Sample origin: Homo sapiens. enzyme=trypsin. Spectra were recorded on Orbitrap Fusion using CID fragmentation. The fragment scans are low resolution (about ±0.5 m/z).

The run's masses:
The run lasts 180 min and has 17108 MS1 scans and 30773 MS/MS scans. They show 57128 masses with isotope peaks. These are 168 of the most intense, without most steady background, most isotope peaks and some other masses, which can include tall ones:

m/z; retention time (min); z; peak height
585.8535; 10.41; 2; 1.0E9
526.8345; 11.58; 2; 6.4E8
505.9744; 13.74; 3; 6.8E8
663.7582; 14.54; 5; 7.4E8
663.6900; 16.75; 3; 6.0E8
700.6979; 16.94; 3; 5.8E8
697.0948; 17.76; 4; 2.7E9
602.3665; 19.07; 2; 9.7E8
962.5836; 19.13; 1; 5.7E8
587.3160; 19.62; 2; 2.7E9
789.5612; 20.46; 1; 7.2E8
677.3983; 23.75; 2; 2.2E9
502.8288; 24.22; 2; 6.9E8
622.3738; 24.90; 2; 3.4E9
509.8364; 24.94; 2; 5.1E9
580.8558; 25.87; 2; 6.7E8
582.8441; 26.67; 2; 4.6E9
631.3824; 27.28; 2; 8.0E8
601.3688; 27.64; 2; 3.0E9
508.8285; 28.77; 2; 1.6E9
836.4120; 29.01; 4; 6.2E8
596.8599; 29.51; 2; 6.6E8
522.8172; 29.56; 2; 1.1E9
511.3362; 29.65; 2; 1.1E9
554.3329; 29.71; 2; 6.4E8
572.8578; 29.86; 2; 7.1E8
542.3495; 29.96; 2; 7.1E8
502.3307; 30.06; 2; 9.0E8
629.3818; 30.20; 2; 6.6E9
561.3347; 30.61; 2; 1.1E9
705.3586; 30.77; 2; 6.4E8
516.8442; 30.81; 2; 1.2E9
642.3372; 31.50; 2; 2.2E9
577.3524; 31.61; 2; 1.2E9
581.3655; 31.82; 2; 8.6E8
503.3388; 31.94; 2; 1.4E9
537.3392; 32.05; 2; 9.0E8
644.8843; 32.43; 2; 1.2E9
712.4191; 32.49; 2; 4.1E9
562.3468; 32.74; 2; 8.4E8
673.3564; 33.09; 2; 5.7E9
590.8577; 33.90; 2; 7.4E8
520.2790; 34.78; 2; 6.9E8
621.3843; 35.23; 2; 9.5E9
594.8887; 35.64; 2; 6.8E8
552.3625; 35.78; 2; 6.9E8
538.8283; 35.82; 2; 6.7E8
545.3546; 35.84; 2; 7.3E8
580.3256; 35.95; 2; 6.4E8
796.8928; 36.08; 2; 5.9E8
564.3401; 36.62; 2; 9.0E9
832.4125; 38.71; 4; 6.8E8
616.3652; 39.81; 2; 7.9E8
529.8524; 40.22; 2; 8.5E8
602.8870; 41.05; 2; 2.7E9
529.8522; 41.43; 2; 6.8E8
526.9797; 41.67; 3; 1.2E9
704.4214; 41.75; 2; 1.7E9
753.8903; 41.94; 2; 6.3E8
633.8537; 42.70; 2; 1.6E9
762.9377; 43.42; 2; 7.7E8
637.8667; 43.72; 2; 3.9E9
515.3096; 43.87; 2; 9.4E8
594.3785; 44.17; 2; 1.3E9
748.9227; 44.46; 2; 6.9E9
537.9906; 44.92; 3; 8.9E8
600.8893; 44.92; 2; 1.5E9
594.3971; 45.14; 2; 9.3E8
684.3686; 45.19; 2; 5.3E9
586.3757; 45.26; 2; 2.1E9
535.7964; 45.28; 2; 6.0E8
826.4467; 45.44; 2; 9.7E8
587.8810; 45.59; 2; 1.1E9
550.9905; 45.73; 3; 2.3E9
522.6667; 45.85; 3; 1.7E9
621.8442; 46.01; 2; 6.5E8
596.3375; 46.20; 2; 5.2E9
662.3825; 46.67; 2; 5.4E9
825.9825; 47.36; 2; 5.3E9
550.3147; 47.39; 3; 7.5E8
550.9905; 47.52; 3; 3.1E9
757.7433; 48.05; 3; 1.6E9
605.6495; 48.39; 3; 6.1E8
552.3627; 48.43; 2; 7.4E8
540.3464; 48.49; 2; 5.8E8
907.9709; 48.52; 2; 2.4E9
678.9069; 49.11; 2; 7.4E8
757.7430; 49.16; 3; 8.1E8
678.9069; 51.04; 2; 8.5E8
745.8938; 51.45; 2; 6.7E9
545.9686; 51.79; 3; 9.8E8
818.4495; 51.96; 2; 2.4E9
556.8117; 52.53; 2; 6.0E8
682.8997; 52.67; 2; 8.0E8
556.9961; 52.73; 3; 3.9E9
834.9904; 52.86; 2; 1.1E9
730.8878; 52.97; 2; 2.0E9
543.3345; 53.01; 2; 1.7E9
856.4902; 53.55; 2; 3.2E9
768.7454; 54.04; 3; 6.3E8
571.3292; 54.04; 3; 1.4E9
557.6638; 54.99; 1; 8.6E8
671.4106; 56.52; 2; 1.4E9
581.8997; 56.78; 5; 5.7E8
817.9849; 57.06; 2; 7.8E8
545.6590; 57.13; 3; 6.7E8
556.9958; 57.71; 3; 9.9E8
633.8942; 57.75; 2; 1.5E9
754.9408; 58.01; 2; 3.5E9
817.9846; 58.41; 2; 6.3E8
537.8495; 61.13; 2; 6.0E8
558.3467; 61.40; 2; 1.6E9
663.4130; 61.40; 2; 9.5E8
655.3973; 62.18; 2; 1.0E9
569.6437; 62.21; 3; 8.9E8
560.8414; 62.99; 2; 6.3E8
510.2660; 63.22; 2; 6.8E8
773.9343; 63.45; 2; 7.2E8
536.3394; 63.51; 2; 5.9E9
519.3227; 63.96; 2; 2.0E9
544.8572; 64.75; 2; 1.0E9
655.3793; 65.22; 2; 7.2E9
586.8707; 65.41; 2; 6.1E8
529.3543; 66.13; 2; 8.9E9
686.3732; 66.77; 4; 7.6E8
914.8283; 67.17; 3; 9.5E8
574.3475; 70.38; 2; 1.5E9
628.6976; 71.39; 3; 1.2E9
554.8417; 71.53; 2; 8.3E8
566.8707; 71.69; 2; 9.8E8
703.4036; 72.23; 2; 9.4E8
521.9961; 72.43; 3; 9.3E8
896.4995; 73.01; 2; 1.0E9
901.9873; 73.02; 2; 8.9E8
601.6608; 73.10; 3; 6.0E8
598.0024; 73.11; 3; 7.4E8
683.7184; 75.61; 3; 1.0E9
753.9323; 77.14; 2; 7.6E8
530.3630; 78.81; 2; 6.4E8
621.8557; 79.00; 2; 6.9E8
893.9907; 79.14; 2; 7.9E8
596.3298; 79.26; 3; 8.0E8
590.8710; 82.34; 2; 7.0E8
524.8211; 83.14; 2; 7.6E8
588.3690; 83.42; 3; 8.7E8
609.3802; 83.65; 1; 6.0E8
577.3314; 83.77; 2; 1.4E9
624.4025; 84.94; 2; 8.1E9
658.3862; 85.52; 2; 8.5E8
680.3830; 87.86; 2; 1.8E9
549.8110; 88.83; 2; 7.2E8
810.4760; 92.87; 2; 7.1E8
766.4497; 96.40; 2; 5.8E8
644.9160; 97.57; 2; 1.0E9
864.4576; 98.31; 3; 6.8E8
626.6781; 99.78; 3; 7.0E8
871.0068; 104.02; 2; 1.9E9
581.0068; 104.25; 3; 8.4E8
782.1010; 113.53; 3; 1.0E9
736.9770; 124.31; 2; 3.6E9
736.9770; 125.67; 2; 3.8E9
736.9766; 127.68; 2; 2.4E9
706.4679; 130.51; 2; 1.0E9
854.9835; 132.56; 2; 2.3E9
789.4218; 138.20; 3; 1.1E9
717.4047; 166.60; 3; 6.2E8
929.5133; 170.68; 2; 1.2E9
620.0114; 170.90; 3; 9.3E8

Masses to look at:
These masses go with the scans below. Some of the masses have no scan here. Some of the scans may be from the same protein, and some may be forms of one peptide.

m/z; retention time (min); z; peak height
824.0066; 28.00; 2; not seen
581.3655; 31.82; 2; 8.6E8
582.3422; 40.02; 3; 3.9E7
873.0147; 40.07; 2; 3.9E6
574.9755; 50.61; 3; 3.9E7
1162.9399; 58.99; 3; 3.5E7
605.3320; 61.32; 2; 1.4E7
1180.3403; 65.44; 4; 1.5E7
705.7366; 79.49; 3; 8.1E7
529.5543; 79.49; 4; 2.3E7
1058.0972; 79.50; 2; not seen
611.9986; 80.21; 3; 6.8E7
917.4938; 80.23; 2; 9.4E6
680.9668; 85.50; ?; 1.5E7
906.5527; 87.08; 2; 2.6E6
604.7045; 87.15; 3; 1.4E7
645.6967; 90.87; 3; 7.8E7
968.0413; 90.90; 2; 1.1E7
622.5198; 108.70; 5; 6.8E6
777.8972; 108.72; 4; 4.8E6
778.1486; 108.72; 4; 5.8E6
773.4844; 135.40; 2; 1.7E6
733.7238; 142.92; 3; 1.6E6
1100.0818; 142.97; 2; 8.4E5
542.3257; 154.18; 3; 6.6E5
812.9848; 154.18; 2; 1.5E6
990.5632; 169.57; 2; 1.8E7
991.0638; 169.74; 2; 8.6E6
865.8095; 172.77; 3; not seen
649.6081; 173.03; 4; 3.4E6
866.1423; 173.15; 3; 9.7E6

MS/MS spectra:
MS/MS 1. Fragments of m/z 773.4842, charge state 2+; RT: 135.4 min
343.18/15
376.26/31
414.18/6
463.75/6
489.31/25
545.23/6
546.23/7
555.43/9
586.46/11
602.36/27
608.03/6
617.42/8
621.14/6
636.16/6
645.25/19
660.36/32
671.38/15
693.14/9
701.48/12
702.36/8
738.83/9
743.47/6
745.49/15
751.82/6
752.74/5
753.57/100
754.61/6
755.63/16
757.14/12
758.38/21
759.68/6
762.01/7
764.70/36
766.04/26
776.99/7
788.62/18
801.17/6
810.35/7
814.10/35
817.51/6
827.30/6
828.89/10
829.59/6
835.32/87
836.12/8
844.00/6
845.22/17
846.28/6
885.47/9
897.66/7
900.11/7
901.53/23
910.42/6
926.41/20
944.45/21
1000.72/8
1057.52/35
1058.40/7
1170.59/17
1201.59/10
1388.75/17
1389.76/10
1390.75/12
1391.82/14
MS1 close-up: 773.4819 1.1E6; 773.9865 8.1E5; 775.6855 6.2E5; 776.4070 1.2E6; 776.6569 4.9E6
Labelled peaks: 376.26 (y1 +K[TMT6plex]), 489.31 (y2 +I), 602.36 (y3 +I), 701.48 (y4 +V), 901.53 (y6 +LS), 1000.72 (y7 +V), 1201.59 (y9 +SN), 546.23 (b3 +[TMT6plex]-DSN), 645.25 (b4 +V), 758.38 (b5 +L), 944.45 (b7 +SV), 1057.52 (b8 +I), 1170.59 (b9 +I), 414.18 (b2-H2O), 827.30 (b6-H2O), 926.41 (b7-H2O), 764.70 (p-H2O²⁺), 1058.40 (b8 isotope)
Peptide candidates:
  [TMT6plex]-DSNVLSVIIK[TMT6plex] 99%
Source protein: Translation initiation factor IF-2, mitochondrial (MTIF2, P46199)

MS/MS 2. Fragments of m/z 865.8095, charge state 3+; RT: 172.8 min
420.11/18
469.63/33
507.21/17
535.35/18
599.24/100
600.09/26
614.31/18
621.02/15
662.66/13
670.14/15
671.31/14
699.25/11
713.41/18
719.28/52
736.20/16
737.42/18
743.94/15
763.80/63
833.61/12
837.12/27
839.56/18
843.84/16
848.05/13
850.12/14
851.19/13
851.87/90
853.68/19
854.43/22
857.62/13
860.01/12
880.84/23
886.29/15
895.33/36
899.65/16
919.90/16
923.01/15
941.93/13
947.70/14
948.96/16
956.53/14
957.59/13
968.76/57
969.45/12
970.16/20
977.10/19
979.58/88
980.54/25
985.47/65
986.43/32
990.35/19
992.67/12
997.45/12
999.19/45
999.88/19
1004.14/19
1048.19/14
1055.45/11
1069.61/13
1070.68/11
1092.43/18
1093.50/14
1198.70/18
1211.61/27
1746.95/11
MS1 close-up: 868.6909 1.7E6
Labelled peaks: 599.24 (y5), 736.20 (y6 +H), 850.12 (y7 +N), 979.58 (y8 +E), 1092.43 (y9 +L), 763.80 (y13²⁺), 941.93 (y17²⁺), 1048.19 (y19²⁺ +IV), 614.31 (b4), 713.41 (b5 +V), 857.62 (b7 +GS), 956.53 (b8 +V), 1069.61 (b9 +L), 1198.70 (b10 +E), 999.19 (b17²⁺), 1211.61 (b21²⁺), 719.28 (y6-NH3), 699.25 (y12²⁺ or y19³⁺), 860.01 (p-H2O³⁺), 600.09 (y5 isotope), 980.54 (y8 isotope), 1093.50 (y9 isotope)
Peptide candidates:
  [TMT6plex]-GLTIVGSVLEGTFLENHPQAQR 99%
Source protein: Solute carrier family 12 member 5 (SLC12A5, Q9H2X9)

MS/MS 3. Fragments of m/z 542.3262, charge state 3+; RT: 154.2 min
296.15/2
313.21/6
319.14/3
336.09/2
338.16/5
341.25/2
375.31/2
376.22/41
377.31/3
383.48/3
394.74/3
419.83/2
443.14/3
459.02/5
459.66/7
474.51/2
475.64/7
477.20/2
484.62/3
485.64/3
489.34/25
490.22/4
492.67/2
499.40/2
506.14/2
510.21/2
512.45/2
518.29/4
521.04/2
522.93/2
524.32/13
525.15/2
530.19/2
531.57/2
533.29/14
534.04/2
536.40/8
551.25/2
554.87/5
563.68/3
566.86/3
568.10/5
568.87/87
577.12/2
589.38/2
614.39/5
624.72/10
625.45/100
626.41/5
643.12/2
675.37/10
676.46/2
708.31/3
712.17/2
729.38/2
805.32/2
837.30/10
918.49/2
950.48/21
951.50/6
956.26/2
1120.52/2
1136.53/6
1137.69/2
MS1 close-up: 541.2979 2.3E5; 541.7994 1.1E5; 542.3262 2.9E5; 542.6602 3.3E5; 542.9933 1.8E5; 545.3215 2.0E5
Labelled peaks: 376.22 (y1 +K[TMT6plex]), 489.34 (y2 +L), 675.37 (y3 +W), 338.16 (y3²⁺), 394.74 (y4²⁺ +L), 524.32 (b5), 319.14 (b6²⁺ +L), 708.31 (b7 +A), 837.30 (b8 +E), 950.48 (b9 +L), 475.64 (b9²⁺), 1136.53 (b10 +W), 568.87 (b10²⁺), 625.45 (b11²⁺ +L), 377.31 (y1 isotope), 490.22 (y2 isotope), 525.15 (b5 isotope), 676.46 (y3 isotope), 951.50 (b9 isotope), 1137.69 (b10 isotope)
Peptide candidates:
  IPANQLAELWLK[TMT6plex] 99%
Source protein: Myoferlin (MYOF, Q9NZM1)

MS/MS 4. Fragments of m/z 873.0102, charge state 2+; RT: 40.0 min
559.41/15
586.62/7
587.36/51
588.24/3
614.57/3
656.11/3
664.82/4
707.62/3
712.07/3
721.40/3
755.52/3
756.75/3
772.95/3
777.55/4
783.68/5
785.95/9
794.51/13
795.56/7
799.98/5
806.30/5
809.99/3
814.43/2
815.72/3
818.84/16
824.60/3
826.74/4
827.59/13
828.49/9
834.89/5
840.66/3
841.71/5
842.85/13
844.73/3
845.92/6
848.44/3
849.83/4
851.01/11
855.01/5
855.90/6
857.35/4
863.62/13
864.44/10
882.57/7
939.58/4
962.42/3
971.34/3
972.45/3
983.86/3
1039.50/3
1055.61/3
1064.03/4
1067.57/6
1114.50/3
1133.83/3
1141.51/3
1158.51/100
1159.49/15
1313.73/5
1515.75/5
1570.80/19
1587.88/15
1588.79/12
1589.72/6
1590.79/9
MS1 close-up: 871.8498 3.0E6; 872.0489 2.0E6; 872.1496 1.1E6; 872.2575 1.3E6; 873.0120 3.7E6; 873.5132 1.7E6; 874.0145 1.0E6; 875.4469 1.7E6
Labelled peaks: 806.30 (y6), 962.42 (y8 +VG), 1158.51 (y10 +PV), 587.36 (b1 +[TMT6plex]-K[TMT6plex]), 882.57 (b4 +PVV), 939.58 (b5 +G), 1067.57 (b6 +Q), 1570.80 (b10), 785.95 (b10²⁺), 1141.51 (y10-NH3), 559.41 (a1), 755.52 (a3), 588.24 (b1 isotope), 1159.49 (y10 isotope)
Peptide candidates:
  [TMT6plex]-K[TMT6plex]PVVGQC[Carbamidomethyl]TIER 99%
Source protein: Myoferlin (MYOF, Q9NZM1)

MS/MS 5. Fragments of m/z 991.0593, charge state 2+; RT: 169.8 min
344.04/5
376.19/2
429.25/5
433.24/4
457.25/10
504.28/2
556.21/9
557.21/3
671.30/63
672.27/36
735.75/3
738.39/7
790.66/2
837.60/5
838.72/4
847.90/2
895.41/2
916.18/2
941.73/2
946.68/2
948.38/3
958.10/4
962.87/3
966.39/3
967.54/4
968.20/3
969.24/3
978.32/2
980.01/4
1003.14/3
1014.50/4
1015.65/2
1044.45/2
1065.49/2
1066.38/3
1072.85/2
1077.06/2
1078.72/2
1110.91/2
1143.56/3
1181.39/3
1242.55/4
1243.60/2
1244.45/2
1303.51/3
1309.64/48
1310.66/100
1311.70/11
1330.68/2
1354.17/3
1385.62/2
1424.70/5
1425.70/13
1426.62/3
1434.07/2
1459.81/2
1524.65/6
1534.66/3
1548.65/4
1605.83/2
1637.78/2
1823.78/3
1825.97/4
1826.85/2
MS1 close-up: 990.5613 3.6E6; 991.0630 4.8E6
Labelled peaks: none made
Peptide candidates: no peptide assigned

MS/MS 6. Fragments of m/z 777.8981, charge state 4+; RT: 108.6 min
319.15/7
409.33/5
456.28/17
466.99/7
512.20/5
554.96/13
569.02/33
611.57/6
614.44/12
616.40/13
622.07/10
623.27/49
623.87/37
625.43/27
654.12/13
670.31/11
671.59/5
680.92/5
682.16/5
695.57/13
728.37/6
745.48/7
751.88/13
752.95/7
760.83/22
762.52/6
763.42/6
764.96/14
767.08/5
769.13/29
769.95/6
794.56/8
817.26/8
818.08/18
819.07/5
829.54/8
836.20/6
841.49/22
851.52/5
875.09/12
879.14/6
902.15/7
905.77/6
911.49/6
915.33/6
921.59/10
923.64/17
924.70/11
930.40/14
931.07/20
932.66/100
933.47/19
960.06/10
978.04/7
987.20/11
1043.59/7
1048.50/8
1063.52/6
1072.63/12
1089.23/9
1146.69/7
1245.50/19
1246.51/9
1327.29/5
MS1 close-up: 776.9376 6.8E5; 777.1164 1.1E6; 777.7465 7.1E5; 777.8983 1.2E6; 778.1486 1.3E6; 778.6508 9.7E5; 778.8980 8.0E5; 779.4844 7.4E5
Labelled peaks: 319.15 (y3 +SGR), 456.28 (y4 +H), 670.31 (y6 +TL), 817.26 (y7 +F), 409.33 (y7²⁺), 466.99 (y8²⁺ +D), 1245.50 (y11 +PTD), 623.27 (y11²⁺), 680.92 (y12²⁺ +D), 851.52 (y15²⁺ +LNN), 902.15 (y16²⁺ +T), 930.40 (y17²⁺ +G), 987.20 (y18²⁺ +L), 1043.59 (y19²⁺ +L), 728.37 (b4), 829.54 (b5 +T), 512.20 (b7²⁺ +HG), 625.43 (b9²⁺ +LL), 654.12 (b10²⁺ +G), 818.08 (b13²⁺ +TLN), 875.09 (b14²⁺ +N), 622.07 (b15³⁺ +D), 1089.23 (b18²⁺ +PTD), 1146.69 (b19²⁺ +D), 764.96 (b19³⁺), 1327.29 (b22²⁺ +FTL), 960.06 (b24³⁺ +HS), 915.33 (y8-NH3), 921.59 (y17-H2O²⁺), 978.04 (y18-H2O²⁺), 923.64 (b15-H2O²⁺), 569.02 (b8²⁺ or y5), 760.83 (y21³⁺ or b12²⁺), 794.56 (y22³⁺ or y14²⁺), 932.66 (b15²⁺ or y8), 1246.51 (y11 isotope)
Peptide candidates:
  [TMT6plex]-FLTHTHGLLGTLNNDPTDDFTLHSGR 99%
Source protein: Sushi domain-containing protein 2 (SUSD2, Q9UGT4)

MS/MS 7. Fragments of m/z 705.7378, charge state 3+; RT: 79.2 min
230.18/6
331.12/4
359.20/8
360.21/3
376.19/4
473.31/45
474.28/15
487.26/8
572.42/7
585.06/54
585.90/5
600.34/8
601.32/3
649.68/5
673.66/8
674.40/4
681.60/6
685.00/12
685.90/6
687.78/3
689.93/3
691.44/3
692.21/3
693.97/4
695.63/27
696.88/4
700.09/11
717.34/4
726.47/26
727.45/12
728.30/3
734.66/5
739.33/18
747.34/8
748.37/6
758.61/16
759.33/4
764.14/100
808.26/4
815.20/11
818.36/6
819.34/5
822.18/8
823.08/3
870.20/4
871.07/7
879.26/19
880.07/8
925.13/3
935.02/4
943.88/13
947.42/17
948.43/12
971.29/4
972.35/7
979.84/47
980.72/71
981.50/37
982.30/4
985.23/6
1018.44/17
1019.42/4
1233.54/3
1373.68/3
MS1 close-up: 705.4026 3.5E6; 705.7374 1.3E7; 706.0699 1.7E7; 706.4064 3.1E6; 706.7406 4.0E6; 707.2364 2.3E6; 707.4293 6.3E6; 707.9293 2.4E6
Labelled peaks: 376.19 (y1 +K[TMT6plex]), 473.31 (y2 +P), 726.47 (y5 +PGV), 585.06 (y10²⁺), 685.00 (y12²⁺ +AE), 758.61 (y13²⁺ +F), 815.20 (y14²⁺ +L), 879.26 (y15²⁺ +Q), 359.20 (b1 +[TMT6plex]-E), 487.26 (b2 +Q), 600.34 (b3 +L), 747.34 (b4 +F), 818.36 (b5 +A), 947.42 (b6 +E), 1018.44 (b7 +A), 1233.54 (b10 +SGA), 695.63 (b11²⁺ +R), 331.12 (a1), 700.09 (p-H2O³⁺), 360.21 (b1 isotope), 474.28 (y2 isotope), 601.32 (b3 isotope), 727.45 (y5 isotope), 948.43 (b6 isotope), 1019.42 (b7 isotope)
Peptide candidates:
  [TMT6plex]-EQLFAEASGARPGVPK[TMT6plex] 99%
Source protein: von Willebrand factor A domain-containing protein 1 (VWA1, Q6PCB0)

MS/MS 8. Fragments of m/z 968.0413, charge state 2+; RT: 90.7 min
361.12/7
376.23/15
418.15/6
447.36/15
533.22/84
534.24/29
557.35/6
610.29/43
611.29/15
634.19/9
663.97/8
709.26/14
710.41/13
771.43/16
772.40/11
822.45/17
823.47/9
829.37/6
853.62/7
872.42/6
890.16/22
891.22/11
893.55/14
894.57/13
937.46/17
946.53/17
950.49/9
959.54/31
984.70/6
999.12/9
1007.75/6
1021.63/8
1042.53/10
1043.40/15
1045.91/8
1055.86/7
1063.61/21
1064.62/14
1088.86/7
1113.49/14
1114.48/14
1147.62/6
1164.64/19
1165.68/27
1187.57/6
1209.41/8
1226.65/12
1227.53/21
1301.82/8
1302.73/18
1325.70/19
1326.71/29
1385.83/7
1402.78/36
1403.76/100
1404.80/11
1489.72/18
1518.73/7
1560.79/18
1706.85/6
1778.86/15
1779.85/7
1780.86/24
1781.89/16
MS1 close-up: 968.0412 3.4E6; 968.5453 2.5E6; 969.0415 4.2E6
Labelled peaks: 376.23 (y1 +K[TMT6plex]), 447.36 (y2 +A), 610.29 (y3 +Y), 709.26 (y4 +V), 822.45 (y5 +L), 893.55 (y6 +A), 1063.61 (y8 +GL), 1164.64 (y9 +T), 1301.82 (y10 +H), 1402.78 (y11 +T), 361.12 (b1 +[TMT6plex]-M), 418.15 (b2 +G), 533.22 (b3 +D), 634.19 (b4 +T), 771.43 (b5 +H), 872.42 (b6 +T), 1042.53 (b8 +GL), 1113.49 (b9 +A), 557.35 (b9²⁺), 1226.65 (b10 +L), 1325.70 (b11 +V), 1147.62 (y9-NH3), 1385.83 (y11-NH3), 959.54 (p-H2O²⁺), 534.24 (b3 isotope), 611.29 (y3 isotope), 823.47 (y5 isotope), 1064.62 (y8 isotope)
Peptide candidates:
  [TMT6plex]-MGDTHTGLALVYAK[TMT6plex] 99%
Source protein: von Willebrand factor A domain-containing protein 1 (VWA1, Q6PCB0)

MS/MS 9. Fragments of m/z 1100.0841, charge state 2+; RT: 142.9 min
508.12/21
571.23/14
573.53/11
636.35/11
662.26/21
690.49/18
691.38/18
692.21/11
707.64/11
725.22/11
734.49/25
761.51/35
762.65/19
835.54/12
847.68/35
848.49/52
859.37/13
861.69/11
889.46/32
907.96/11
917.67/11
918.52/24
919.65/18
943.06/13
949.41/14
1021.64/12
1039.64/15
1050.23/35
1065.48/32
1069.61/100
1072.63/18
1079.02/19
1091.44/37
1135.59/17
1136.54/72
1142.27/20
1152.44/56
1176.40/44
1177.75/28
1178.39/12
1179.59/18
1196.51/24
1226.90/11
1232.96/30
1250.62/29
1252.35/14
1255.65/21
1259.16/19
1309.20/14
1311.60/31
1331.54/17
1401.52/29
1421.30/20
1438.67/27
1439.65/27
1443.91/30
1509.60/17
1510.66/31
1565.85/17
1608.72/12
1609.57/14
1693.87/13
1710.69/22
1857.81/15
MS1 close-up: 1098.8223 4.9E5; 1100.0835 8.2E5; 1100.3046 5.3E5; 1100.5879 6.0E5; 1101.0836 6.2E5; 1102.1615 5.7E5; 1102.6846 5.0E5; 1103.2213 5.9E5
Labelled peaks: 835.54 (y5), 949.41 (y6 +N), 1179.59 (y8 +DD), 1438.67 (y10 +QM), 1509.60 (y11 +A), 1608.72 (y12 +V), 690.49 (b4), 761.51 (b5 +A), 889.46 (b6 +Q), 1135.59 (b8 +MD), 1250.62 (b9 +D), 573.53 (b3-H2O), 1091.44 (p-H2O²⁺), 762.65 (b5 isotope), 1439.65 (y10 isotope), 1609.57 (y12 isotope)
Peptide candidates:
  [TMT6plex]-IFTVAQMDDNSIQMK[TMT6plex] 99%
Source protein: Solute carrier family 12 member 5 (SLC12A5, Q9H2X9) (or a close relative)

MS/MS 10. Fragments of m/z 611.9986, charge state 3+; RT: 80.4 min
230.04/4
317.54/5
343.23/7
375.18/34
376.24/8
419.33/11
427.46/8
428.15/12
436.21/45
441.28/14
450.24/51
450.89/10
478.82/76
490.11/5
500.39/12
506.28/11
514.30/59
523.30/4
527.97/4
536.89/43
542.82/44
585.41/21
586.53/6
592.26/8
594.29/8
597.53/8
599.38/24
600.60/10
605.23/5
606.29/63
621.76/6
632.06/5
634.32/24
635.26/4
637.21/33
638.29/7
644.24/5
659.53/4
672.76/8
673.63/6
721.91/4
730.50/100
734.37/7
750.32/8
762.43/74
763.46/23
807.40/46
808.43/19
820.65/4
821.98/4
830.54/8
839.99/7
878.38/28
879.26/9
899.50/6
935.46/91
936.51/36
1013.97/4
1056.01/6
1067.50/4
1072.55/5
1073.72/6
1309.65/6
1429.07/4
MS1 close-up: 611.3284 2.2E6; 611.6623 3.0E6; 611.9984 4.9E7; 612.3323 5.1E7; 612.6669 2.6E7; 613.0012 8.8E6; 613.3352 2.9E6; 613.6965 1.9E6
Labelled peaks: 375.18 (y3 +VTR), 490.11 (y4 +D), 637.21 (y5 +F), 750.32 (y6 +L), 807.40 (y7 +G), 878.38 (y8 +A), 935.46 (y9 +G), 1072.55 (y10 +H), 536.89 (y10²⁺), 343.23 (b1 +[TMT6plex]-L), 506.28 (b2 +Y), 634.32 (b3 +Q), 762.43 (b4 +Q), 899.50 (b5 +H), 450.24 (b5²⁺), 478.82 (b6²⁺ +G), 514.30 (b7²⁺ +A), 542.82 (b8²⁺ +G), 599.38 (b9²⁺ +L), 672.76 (b10²⁺ +F), 730.50 (b11²⁺ +D), 830.54 (b13²⁺ +VT), 441.28 (b5-H2O²⁺), 1067.50 (b8-NH3), 734.37 (a4), 376.24 (y3 isotope), 635.26 (b3 isotope), 638.29 (y5 isotope), 763.46 (b4 isotope), 808.43 (y7 isotope), 879.26 (y8 isotope), 936.51 (y9 isotope)
Peptide candidates:
  [TMT6plex]-LYQQHGAGLFDVTR 99%
Source protein: Tripeptidyl-peptidase 1 (TPP1, O14773)

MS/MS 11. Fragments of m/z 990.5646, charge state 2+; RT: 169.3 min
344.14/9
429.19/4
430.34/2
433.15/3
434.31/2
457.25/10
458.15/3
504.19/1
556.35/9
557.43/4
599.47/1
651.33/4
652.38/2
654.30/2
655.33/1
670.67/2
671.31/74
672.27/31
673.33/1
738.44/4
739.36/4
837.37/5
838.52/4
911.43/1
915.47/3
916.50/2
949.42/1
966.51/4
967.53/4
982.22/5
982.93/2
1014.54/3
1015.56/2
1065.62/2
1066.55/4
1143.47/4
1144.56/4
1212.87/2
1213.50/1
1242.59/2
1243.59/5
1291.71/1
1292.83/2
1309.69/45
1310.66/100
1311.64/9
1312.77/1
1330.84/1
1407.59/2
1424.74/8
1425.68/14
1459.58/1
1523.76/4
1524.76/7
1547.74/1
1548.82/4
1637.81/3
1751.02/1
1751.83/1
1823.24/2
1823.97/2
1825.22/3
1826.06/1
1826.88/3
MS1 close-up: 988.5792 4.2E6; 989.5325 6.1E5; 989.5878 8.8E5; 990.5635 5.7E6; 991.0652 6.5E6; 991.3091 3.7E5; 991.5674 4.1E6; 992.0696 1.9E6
Labelled peaks: 433.15 (y2 +GK[TMT6plex]), 651.33 (y4 +FA), 738.44 (y5 +S), 837.37 (y6 +V), 966.51 (y7 +E), 1065.62 (y8 +V), 1309.69 (y10 +PF), 1424.74 (y11 +D), 1523.76 (y12 +V), 344.14 (b1 +[TMT6plex]-N), 457.25 (b2 +L), 556.35 (b3 +V), 671.31 (b4 +D), 915.47 (b6 +PF), 1014.54 (b7 +V), 1143.47 (b8 +E), 1242.59 (b9 +V), 1547.74 (b12 +SFA), 1291.71 (y10-H2O), 1407.59 (y11-NH3), 654.30 (b4-NH3), 429.19 (a2), 458.15 (b2 isotope), 557.43 (b3 isotope), 652.38 (y4 isotope), 655.33 (b4-NH3 isotope), 672.27 (b4 isotope), 916.50 (b6 isotope), 1144.56 (b8 isotope)
Peptide candidates:
  [TMT6plex]-NLVDPFVEVSFAGK[TMT6plex] 99%
Source protein: Myoferlin (MYOF, Q9NZM1) (or a close relative)

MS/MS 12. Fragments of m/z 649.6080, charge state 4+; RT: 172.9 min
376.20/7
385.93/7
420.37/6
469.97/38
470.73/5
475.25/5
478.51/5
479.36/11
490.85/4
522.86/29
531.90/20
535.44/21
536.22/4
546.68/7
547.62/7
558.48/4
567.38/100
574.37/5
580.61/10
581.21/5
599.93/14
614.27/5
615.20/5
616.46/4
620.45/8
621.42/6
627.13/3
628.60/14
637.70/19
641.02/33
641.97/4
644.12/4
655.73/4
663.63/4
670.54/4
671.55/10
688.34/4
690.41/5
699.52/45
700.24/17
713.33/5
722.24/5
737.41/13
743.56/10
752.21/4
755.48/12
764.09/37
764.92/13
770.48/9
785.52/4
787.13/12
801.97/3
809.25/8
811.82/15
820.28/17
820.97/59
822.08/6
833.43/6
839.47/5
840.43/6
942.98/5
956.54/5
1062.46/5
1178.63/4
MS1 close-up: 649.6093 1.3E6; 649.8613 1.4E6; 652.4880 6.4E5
Same neutral mass as scan 2, in a different charge state and at about the same time. Recurring here: that scan's b4, b5, b8 and y13²⁺.
Labelled peaks: 620.45 (y10²⁺), 699.52 (y12²⁺ +GT), 764.09 (y13²⁺ +E), 820.28 (y14²⁺ +L), 580.61 (y15³⁺ +V), 614.27 (b4), 713.33 (b5 +V), 770.48 (b6 +G), 956.54 (b8 +SV), 535.44 (b9²⁺ +L), 599.93 (b10²⁺ +E), 833.43 (y7-NH3), 839.47 (b7-H2O), 743.56 (b13-H2O²⁺), 628.60 (b11²⁺ or y17³⁺)
Peptide candidates:
  [TMT6plex]-GLTIVGSVLEGTFLENHPQAQR 90%
Source protein: Solute carrier family 12 member 5 (SLC12A5, Q9H2X9)

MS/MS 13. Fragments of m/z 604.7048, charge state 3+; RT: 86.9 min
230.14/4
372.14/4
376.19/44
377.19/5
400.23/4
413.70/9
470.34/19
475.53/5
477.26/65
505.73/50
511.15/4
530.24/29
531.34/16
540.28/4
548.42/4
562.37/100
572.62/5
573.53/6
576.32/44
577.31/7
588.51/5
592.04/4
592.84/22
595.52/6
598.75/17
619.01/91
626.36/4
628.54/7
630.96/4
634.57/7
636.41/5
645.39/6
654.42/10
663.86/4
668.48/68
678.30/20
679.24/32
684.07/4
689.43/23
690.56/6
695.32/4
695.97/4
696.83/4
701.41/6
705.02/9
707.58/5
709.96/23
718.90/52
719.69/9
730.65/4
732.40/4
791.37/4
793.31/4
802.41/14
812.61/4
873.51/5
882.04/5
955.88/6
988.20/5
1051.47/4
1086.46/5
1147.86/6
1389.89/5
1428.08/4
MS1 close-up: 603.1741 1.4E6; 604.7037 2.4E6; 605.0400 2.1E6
Labelled peaks: 376.19 (y1 +K[TMT6plex]), 477.26 (y2 +T), 576.32 (y3 +V), 689.43 (y4 +L), 802.41 (y5 +L), 873.51 (y6 +A), 626.36 (y10²⁺), 413.70 (b6²⁺), 470.34 (b7²⁺ +L), 505.73 (b8²⁺ +A), 619.01 (b10²⁺ +LL), 668.48 (b11²⁺ +V), 718.90 (b12²⁺ +T), 709.96 (b12-H2O²⁺), 562.37 (b9²⁺ or y8²⁺), 598.75 (p-H2O³⁺), 377.19 (y1 isotope), 577.31 (y3 isotope), 690.56 (y4 isotope)
Peptide candidates:
  [TMT6plex]-ETTAGHLALLVTK[TMT6plex] 99%
Source protein: Solute carrier family 12 member 5 (SLC12A5, Q9H2X9)

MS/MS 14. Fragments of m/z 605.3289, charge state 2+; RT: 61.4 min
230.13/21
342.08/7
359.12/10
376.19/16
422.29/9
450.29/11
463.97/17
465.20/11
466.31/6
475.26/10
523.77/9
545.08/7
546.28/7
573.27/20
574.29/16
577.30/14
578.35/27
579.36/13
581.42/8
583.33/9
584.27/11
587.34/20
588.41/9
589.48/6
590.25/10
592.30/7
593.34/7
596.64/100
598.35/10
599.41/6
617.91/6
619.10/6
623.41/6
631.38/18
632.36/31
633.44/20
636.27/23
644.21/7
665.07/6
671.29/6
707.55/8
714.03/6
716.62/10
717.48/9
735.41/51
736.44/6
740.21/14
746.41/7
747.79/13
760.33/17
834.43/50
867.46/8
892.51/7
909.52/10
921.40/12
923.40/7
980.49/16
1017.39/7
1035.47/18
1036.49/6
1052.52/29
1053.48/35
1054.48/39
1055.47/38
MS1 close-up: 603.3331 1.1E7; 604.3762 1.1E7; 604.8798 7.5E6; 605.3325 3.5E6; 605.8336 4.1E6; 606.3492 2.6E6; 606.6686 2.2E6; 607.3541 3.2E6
Labelled peaks: 376.19 (y3 +SNR), 475.26 (y4 +V), 574.29 (y5 +V), 760.33 (y6 +W), 923.40 (y7 +Y), 450.29 (b2 +[TMT6plex]-GY), 636.27 (b3 +W), 735.41 (b4 +V), 834.43 (b5 +V), 921.40 (b6 +S), 1035.47 (b7 +N), 359.12 (y3-NH3), 422.29 (a2), 596.64 (p-H2O²⁺), 736.44 (b4 isotope), 1036.49 (b7 isotope)
Peptide candidates:
  [TMT6plex]-GYWVVSNR 90%
Source protein: Tripeptidyl-peptidase 1 (TPP1, O14773)

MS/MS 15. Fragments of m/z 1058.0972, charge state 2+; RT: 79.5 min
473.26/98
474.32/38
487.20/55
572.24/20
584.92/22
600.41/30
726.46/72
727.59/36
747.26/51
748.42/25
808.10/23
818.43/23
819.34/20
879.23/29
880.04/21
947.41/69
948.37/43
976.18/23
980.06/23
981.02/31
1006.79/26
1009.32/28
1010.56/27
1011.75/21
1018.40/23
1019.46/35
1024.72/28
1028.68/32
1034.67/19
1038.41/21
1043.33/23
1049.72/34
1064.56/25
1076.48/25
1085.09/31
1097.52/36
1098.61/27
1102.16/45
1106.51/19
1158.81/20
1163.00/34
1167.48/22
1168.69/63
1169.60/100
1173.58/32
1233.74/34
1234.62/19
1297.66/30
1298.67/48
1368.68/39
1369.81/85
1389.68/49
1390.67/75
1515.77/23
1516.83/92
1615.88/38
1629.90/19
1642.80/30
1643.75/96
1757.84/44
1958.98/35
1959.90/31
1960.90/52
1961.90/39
The same neutral mass as scan 7, in a different charge state and at about the same time. The peaks in common include scan 7's b4, b5, b6, b7, y2, y5, y10²⁺ and y15²⁺.
Labelled peaks: 473.26 (y2 +PK[TMT6plex]), 726.46 (y5 +PGV), 1010.56 (y8 +GAR), 1097.52 (y9 +S), 1168.69 (y10 +A), 584.92 (y10²⁺), 1297.66 (y11 +E), 1368.68 (y12 +A), 1515.77 (y13 +F), 879.23 (y15²⁺ +QL), 487.20 (b2 +[TMT6plex]-EQ), 600.41 (b3 +L), 747.26 (b4 +F), 818.43 (b5 +A), 947.41 (b6 +E), 1018.40 (b7 +A), 1389.68 (b11), 1642.80 (b14 +PGV), 572.24 (y3 or a3), 474.32 (y2 isotope), 727.59 (y5 isotope), 748.42 (b4 isotope), 948.37 (b6 isotope), 1011.75 (y8 isotope), 1098.61 (y9 isotope)
Peptide candidates:
  [TMT6plex]-EQLFAEASGARPGVPK[TMT6plex] 99%
Source protein: von Willebrand factor A domain-containing protein 1 (VWA1, Q6PCB0)

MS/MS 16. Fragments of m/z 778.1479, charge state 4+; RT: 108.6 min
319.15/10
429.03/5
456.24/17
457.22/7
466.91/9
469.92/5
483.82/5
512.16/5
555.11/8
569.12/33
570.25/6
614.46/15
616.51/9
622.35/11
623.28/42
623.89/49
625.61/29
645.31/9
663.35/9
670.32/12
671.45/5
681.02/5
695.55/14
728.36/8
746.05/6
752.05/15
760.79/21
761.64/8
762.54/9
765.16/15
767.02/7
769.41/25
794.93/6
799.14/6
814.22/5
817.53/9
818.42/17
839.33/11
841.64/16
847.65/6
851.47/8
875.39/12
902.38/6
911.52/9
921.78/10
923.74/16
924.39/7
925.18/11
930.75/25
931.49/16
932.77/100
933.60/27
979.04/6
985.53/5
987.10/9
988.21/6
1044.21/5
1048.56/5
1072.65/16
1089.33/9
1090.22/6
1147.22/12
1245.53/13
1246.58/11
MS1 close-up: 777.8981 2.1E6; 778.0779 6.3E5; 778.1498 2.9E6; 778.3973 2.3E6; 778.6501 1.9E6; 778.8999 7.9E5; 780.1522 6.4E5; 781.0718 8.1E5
Labelled peaks: 319.15 (y3 +SGR), 456.24 (y4 +H), 670.32 (y6 +TL), 817.53 (y7 +F), 466.91 (y8²⁺ +D), 1245.53 (y11 +PTD), 623.28 (y11²⁺), 681.02 (y12²⁺ +D), 902.38 (y16²⁺), 930.75 (y17²⁺ +G), 1044.21 (y19²⁺ +LL), 1072.65 (y20²⁺ +G), 728.36 (b4), 483.82 (b6²⁺ +TH), 512.16 (b7²⁺ +G), 625.61 (b9²⁺ +LL), 818.42 (b13²⁺), 875.39 (b14²⁺ +N), 932.77 (b15²⁺ +D), 1147.22 (b19²⁺), 765.16 (b19³⁺), 569.12 (b8²⁺ or y5), 457.22 (y4 isotope), 671.45 (y6 isotope), 1246.58 (y11 isotope)
Peptide candidates:
  [TMT6plex]-FLTHTHGLLGTLN[Deamidated]NDPTDDFTLHSGR 45%
  [TMT6plex]-FLTHTHGLLGTLNNDPTDDFTLHSGR with an M+1 precursor 15%
  [TMT6plex]-FLTHTHGLLGTLNN[Deamidated]DPTDDFTLHSGR 15%
  another sequence or form 25%
Source protein: Sushi domain-containing protein 2 (SUSD2, Q9UGT4), if the peptide is right

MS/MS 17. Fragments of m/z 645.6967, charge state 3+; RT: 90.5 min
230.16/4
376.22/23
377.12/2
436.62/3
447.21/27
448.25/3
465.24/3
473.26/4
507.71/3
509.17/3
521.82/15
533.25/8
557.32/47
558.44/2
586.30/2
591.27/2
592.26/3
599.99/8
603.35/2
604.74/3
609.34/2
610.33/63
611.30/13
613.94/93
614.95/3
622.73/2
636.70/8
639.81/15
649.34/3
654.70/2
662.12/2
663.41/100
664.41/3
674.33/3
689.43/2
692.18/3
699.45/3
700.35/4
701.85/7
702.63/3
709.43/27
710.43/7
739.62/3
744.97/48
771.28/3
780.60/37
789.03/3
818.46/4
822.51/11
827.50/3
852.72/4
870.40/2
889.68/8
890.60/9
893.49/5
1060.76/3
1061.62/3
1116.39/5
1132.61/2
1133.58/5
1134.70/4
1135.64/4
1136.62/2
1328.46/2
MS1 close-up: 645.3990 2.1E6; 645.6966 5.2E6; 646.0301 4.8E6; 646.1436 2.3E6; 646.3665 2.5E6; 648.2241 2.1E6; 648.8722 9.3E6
Same neutral mass as scan 8, at another charge and at about the same time. Recurring here: that scan's b5, b9²⁺, y1, y2, y3, y4, y5 and y6.
Labelled peaks: 376.22 (y1 +K[TMT6plex]), 447.21 (y2 +A), 610.33 (y3 +Y), 709.43 (y4 +V), 822.51 (y5 +L), 893.49 (y6 +A), 701.85 (y11²⁺), 533.25 (b3 +[TMT6plex]-MGD), 771.28 (b5 +TH), 465.24 (b7²⁺ +TG), 521.82 (b8²⁺ +L), 557.32 (b9²⁺ +A), 613.94 (b10²⁺ +L), 663.41 (b11²⁺ +V), 744.97 (b12²⁺ +Y), 780.60 (b13²⁺ +A), 639.81 (p-H2O³⁺), 377.12 (y1 isotope), 448.25 (y2 isotope), 611.30 (y3 isotope), 710.43 (y4 isotope)
Peptide candidates:
  [TMT6plex]-MGDTHTGLALVYAK[TMT6plex] 99%
Source protein: von Willebrand factor A domain-containing protein 1 (VWA1, Q6PCB0)

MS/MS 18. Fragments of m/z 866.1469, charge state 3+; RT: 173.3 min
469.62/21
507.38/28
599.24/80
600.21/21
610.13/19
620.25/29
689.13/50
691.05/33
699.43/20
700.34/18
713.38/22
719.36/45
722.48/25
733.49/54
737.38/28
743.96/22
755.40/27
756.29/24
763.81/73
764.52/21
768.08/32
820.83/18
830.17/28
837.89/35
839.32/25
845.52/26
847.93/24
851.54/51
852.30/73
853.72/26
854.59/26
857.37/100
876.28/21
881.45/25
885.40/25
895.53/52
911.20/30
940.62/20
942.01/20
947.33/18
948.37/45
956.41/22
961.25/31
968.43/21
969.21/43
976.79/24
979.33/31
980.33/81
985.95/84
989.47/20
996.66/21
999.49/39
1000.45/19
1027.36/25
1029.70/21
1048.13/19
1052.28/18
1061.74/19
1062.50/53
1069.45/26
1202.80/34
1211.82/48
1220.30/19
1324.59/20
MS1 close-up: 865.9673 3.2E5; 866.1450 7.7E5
Labelled peaks: 599.24 (y5), 979.33 (y8 +ENH), 699.43 (y12²⁺), 763.81 (y13²⁺ +E), 820.83 (y14²⁺ +L), 942.01 (y17²⁺ +GSV), 1048.13 (y19²⁺ +IV), 713.38 (b5), 857.37 (b7 +GS), 956.41 (b8 +V), 1069.45 (b9 +L), 999.49 (b17²⁺), 839.32 (b7-H2O), 600.21 (y5 isotope)
Peptide candidates:
  [TMT6plex]-GLTIVGSVLEGTFLENHPQAQR with an M+1 precursor 50%
  [TMT6plex]-GLTIVGSVLEGTFLEN[Deamidated]HPQAQR 5%
  another sequence or form 45%
Source protein: Solute carrier family 12 member 5 (SLC12A5, Q9H2X9), if the peptide is right

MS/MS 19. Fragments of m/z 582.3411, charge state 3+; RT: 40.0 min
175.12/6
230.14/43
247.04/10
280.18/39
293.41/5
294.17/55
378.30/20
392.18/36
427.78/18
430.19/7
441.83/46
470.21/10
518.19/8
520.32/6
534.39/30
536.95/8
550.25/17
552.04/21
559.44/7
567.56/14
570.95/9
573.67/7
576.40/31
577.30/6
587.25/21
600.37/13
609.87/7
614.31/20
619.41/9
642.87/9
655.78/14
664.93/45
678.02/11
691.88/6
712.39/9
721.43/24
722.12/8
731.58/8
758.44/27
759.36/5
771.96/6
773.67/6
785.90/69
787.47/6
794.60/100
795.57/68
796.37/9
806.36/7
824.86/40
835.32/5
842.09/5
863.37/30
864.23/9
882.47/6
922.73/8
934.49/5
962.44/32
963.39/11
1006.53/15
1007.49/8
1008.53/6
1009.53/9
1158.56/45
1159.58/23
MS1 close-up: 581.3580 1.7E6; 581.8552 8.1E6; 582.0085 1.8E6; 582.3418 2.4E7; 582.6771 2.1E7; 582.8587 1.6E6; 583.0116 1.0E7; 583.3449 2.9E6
Same neutral mass as scan 4, in a different charge state and at about the same time. Shared peaks include that scan's b1, b4, b10²⁺, y6, y8 and y10.
Labelled peaks: 175.12 (y1 +R), 518.19 (y4 +TIE), 806.36 (y6 +QC[Carbamidomethyl]), 863.37 (y7 +G), 962.44 (y8 +V), 1158.56 (y10 +PV), 587.25 (b1 +[TMT6plex]-K[TMT6plex]), 294.17 (b1²⁺), 392.18 (b3²⁺ +PV), 882.47 (b4 +V), 441.83 (b4²⁺), 470.21 (b5²⁺ +G), 534.39 (b6²⁺ +Q), 614.31 (b7²⁺ +C[Carbamidomethyl]), 664.93 (b8²⁺ +T), 721.43 (b9²⁺ +I), 785.90 (b10²⁺ +E), 570.95 (y10-H2O²⁺), 655.78 (b8-H2O²⁺), 712.39 (b9-H2O²⁺), 559.44 (a1), 576.40 (p-H2O³⁺), 864.23 (y7 isotope), 963.39 (y8 isotope), 1159.58 (y10 isotope)
Peptide candidates:
  [TMT6plex]-K[TMT6plex]PVVGQC[Carbamidomethyl]TIER 99%
Source protein: Myoferlin (MYOF, Q9NZM1)

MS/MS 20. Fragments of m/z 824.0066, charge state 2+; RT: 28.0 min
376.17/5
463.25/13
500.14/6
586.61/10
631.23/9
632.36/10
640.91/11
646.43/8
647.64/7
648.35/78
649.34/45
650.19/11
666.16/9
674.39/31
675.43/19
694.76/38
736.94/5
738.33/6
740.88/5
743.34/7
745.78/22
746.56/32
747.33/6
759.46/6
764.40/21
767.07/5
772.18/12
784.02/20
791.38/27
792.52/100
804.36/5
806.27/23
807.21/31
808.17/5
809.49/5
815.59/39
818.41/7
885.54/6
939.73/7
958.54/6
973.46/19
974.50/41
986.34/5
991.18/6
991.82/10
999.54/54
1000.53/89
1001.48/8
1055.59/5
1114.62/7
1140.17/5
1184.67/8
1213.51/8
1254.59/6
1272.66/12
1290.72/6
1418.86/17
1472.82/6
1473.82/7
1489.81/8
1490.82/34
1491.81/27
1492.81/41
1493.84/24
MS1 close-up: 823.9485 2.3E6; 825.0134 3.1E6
Labelled peaks: 376.17 (y1 +K[TMT6plex]), 463.25 (y2 +S), 648.35 (y4 +NA), 973.46 (y7 +PLD), 666.16 (y8²⁺ +K[TMT6plex]), 674.39 (b2 +[TMT6plex]-SK[TMT6plex]), 999.54 (b5 +PLD), 1184.67 (b7 +NA), 631.23 (y4-NH3), 1254.59 (b8-NH3), 646.43 (a2), 743.34 (a3)
Peptide candidates:
  [TMT6plex]-SK[TMT6plex]PLDNASK[TMT6plex] 95%
Source protein: Syntaxin-binding protein 3 (STXBP3, O00186)

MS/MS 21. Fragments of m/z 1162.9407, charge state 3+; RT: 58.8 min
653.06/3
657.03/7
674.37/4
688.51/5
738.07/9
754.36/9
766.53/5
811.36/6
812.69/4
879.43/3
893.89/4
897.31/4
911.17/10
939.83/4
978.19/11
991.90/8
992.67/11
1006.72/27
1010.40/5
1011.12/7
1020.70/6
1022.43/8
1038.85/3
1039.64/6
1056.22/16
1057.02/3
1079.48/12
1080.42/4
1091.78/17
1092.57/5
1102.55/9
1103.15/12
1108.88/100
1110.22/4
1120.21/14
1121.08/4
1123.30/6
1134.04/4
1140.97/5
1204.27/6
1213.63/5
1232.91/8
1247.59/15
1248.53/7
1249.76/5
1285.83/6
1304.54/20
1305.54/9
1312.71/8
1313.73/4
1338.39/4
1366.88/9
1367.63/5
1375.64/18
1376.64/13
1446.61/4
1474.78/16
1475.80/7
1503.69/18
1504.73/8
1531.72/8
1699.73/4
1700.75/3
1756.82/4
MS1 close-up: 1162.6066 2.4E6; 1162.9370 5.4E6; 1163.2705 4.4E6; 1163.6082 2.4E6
Labelled peaks: none made
Peptide candidates: no peptide assigned

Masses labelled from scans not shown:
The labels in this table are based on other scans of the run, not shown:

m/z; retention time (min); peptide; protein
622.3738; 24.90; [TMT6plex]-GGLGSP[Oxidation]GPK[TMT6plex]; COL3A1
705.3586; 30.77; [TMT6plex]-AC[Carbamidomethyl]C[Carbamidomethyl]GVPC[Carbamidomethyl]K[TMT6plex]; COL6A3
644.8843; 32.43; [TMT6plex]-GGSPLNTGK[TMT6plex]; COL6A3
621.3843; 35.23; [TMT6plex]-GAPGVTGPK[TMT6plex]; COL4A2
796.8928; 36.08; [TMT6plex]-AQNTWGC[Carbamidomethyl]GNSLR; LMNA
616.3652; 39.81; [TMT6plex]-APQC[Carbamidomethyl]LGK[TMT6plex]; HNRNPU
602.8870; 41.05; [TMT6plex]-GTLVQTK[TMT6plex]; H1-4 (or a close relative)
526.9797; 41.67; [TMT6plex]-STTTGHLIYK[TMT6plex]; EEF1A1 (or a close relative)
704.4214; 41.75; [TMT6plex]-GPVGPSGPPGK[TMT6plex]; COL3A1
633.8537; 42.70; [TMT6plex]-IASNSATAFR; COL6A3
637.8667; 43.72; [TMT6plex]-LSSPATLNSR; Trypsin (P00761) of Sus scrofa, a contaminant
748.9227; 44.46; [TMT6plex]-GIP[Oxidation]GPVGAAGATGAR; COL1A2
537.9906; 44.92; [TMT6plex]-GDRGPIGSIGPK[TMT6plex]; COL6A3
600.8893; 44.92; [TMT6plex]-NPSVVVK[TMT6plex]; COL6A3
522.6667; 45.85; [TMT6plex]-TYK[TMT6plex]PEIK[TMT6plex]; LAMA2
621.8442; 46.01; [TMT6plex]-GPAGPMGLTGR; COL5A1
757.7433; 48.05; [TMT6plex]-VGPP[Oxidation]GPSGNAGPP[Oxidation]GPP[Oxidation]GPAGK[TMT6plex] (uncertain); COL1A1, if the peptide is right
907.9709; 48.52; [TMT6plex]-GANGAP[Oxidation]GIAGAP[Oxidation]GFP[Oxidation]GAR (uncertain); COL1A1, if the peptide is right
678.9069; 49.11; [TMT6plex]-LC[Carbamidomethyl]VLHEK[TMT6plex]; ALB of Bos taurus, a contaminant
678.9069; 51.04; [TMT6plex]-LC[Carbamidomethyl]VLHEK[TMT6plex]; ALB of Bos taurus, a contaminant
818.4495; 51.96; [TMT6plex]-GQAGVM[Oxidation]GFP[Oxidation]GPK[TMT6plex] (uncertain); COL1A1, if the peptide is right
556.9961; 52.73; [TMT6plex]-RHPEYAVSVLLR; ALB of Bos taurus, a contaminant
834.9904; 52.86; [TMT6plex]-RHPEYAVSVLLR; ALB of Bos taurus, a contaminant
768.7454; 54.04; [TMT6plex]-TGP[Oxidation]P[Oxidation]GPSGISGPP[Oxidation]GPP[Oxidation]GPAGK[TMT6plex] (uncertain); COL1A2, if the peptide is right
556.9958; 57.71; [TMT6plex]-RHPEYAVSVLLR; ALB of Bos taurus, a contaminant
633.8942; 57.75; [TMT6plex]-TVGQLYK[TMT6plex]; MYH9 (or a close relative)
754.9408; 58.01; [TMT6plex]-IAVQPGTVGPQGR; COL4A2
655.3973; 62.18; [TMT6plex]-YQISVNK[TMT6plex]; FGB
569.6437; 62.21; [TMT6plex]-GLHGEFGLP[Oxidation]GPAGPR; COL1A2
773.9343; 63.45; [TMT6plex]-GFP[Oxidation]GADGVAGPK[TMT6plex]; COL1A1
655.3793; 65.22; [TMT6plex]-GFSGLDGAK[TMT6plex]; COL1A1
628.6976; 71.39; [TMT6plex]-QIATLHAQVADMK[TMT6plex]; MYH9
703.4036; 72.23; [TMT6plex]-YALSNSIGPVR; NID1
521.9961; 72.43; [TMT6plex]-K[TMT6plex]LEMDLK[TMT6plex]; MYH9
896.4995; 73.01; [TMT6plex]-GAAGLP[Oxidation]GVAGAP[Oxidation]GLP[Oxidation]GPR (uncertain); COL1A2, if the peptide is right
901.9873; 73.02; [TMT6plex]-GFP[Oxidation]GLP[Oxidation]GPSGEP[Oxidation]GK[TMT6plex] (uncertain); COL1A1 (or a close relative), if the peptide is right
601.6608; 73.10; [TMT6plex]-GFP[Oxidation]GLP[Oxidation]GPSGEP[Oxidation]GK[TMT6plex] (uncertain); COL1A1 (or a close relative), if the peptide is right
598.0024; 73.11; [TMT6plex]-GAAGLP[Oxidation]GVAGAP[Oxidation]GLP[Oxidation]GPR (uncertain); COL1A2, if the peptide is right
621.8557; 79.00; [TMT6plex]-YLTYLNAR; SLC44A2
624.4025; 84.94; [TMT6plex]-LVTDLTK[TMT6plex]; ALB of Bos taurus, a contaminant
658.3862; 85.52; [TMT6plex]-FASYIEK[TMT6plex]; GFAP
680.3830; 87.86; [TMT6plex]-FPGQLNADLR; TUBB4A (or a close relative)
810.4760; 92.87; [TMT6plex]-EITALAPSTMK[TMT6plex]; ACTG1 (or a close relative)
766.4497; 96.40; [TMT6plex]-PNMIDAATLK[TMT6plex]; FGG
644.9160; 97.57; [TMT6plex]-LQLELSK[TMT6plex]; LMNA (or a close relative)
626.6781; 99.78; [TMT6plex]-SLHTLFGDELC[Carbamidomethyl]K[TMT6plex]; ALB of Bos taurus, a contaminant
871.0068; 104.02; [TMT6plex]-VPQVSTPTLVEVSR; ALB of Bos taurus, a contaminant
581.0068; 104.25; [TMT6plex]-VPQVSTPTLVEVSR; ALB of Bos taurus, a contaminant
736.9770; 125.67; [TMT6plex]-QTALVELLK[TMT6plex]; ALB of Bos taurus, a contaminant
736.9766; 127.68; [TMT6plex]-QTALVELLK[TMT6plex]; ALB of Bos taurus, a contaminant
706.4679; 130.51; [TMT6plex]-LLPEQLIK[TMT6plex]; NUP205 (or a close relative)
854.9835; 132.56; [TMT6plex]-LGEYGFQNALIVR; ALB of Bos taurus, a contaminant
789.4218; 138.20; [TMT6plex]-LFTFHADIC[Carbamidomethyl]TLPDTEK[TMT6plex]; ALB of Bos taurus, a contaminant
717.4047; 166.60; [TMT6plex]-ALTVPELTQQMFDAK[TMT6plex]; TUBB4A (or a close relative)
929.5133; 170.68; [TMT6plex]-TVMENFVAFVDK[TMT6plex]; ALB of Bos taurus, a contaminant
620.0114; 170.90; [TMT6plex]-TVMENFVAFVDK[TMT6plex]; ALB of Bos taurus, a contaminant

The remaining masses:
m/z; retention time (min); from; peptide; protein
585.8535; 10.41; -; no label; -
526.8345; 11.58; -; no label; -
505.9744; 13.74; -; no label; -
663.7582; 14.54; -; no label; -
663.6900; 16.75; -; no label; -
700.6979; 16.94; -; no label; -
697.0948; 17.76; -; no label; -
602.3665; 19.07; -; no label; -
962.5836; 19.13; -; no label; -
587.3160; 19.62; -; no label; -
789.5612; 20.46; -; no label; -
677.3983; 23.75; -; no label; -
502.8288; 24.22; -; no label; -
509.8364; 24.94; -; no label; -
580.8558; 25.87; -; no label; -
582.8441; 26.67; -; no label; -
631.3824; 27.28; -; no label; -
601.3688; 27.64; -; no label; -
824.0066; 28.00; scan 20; [TMT6plex]-SK[TMT6plex]PLDNASK[TMT6plex]; STXBP3
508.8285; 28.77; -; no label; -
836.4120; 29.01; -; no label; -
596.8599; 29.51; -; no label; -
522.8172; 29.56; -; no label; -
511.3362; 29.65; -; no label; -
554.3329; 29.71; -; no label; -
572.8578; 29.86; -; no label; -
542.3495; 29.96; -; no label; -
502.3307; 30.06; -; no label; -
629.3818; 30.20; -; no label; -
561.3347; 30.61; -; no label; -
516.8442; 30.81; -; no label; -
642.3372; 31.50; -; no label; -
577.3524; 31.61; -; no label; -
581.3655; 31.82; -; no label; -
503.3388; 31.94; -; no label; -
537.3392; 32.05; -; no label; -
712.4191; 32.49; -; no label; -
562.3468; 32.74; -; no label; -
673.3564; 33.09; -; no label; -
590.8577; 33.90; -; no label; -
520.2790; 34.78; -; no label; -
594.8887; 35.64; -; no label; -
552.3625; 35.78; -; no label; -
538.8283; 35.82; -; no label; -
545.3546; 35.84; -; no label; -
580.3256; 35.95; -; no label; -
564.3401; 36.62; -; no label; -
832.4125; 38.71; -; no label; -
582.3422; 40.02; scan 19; [TMT6plex]-K[TMT6plex]PVVGQC[Carbamidomethyl]TIER; MYOF
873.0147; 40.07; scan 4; [TMT6plex]-K[TMT6plex]PVVGQC[Carbamidomethyl]TIER; MYOF
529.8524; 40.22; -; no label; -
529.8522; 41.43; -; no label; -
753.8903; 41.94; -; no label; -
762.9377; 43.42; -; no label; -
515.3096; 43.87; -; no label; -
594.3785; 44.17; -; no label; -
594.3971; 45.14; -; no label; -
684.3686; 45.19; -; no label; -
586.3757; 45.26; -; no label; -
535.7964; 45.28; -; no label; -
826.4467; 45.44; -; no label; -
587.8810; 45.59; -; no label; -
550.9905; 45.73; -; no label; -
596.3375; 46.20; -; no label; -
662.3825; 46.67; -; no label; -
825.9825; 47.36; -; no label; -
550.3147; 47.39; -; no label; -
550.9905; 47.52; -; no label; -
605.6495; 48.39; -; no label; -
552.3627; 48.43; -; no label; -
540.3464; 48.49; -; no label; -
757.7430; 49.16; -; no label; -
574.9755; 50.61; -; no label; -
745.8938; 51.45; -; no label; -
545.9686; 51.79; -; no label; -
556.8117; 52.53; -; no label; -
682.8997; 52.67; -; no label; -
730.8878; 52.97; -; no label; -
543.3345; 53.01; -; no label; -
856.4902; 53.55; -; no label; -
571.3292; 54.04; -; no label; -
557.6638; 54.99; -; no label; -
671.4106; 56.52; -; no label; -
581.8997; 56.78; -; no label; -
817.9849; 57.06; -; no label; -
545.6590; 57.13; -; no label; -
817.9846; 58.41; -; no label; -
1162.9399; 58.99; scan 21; no label; -
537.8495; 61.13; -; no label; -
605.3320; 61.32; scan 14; [TMT6plex]-GYWVVSNR; TPP1
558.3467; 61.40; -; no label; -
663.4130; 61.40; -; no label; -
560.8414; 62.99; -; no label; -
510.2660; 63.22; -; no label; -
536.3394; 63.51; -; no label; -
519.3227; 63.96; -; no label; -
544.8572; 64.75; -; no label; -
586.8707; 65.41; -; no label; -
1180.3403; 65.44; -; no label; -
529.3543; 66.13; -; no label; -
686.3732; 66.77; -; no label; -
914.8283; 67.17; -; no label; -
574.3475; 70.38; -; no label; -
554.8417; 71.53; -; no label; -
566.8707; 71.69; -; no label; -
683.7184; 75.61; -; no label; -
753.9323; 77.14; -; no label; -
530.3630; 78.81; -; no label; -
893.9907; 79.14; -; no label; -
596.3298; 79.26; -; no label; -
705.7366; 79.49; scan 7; [TMT6plex]-EQLFAEASGARPGVPK[TMT6plex]; VWA1
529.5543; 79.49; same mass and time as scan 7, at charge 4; [TMT6plex]-EQLFAEASGARPGVPK[TMT6plex]; VWA1
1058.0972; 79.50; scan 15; [TMT6plex]-EQLFAEASGARPGVPK[TMT6plex]; VWA1
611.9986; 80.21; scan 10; [TMT6plex]-LYQQHGAGLFDVTR; TPP1
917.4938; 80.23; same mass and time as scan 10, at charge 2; [TMT6plex]-LYQQHGAGLFDVTR; TPP1
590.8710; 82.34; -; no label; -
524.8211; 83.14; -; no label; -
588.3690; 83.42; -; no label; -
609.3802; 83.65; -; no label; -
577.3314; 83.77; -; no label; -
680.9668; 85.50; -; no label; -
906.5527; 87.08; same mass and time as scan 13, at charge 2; [TMT6plex]-ETTAGHLALLVTK[TMT6plex]; SLC12A5
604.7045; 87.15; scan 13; [TMT6plex]-ETTAGHLALLVTK[TMT6plex]; SLC12A5
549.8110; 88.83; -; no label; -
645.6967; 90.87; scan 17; [TMT6plex]-MGDTHTGLALVYAK[TMT6plex]; VWA1
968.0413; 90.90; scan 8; [TMT6plex]-MGDTHTGLALVYAK[TMT6plex]; VWA1
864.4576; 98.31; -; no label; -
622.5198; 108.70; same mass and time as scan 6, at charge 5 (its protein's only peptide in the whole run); [TMT6plex]-FLTHTHGLLGTLNNDPTDDFTLHSGR; SUSD2 (rests on one peptide)
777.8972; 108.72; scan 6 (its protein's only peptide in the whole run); [TMT6plex]-FLTHTHGLLGTLNNDPTDDFTLHSGR; SUSD2 (rests on one peptide)
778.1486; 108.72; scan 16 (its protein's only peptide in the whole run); [TMT6plex]-FLTHTHGLLGTLN[Deamidated]NDPTDDFTLHSGR (only a guess); SUSD2, if the peptide is right (rests on one peptide)
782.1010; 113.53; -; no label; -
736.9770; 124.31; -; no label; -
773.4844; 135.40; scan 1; [TMT6plex]-DSNVLSVIIK[TMT6plex]; MTIF2
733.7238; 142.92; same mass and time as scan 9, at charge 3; [TMT6plex]-IFTVAQMDDNSIQMK[TMT6plex]; SLC12A5 (or a close relative)
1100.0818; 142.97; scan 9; [TMT6plex]-IFTVAQMDDNSIQMK[TMT6plex]; SLC12A5 (or a close relative)
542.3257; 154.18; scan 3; IPANQLAELWLK[TMT6plex]; MYOF
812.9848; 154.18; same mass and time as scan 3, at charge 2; IPANQLAELWLK[TMT6plex]; MYOF
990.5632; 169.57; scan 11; [TMT6plex]-NLVDPFVEVSFAGK[TMT6plex]; MYOF (or a close relative)
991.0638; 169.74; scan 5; no label; -
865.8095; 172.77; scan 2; [TMT6plex]-GLTIVGSVLEGTFLENHPQAQR; SLC12A5
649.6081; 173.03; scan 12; [TMT6plex]-GLTIVGSVLEGTFLENHPQAQR; SLC12A5
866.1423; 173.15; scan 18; [TMT6plex]-GLTIVGSVLEGTFLENHPQAQR with an M+1 precursor (uncertain); SLC12A5, if the peptide is right

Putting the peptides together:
- Scans 2, 9, 12 and 13: 3 peptides of Solute carrier family 12 member 5 (SLC12A5, Q9H2X9). These scans cover residues 726-747, 820-832 and 881-895 of its 1139 residues. 1 of the peptides could also come from a close relative. Scan 18 may belong here too.
- Scans 3, 4, 11 and 19: 3 peptides of Myoferlin (MYOF, Q9NZM1). These scans cover residues 393-406, 682-693 and 1386-1396 of its 2061 residues. 1 of the peptides could also come from a close relative.
- Scans 7, 8, 15 and 17: 2 peptides of von Willebrand factor A domain-containing protein 1 (VWA1, Q6PCB0). These scans cover residues 108-137 of its 445 residues.
- Scans 10 and 14: 2 peptides of Tripeptidyl-peptidase 1 (TPP1, O14773). These scans cover residues 458-465 and 507-520 of its 563 residues.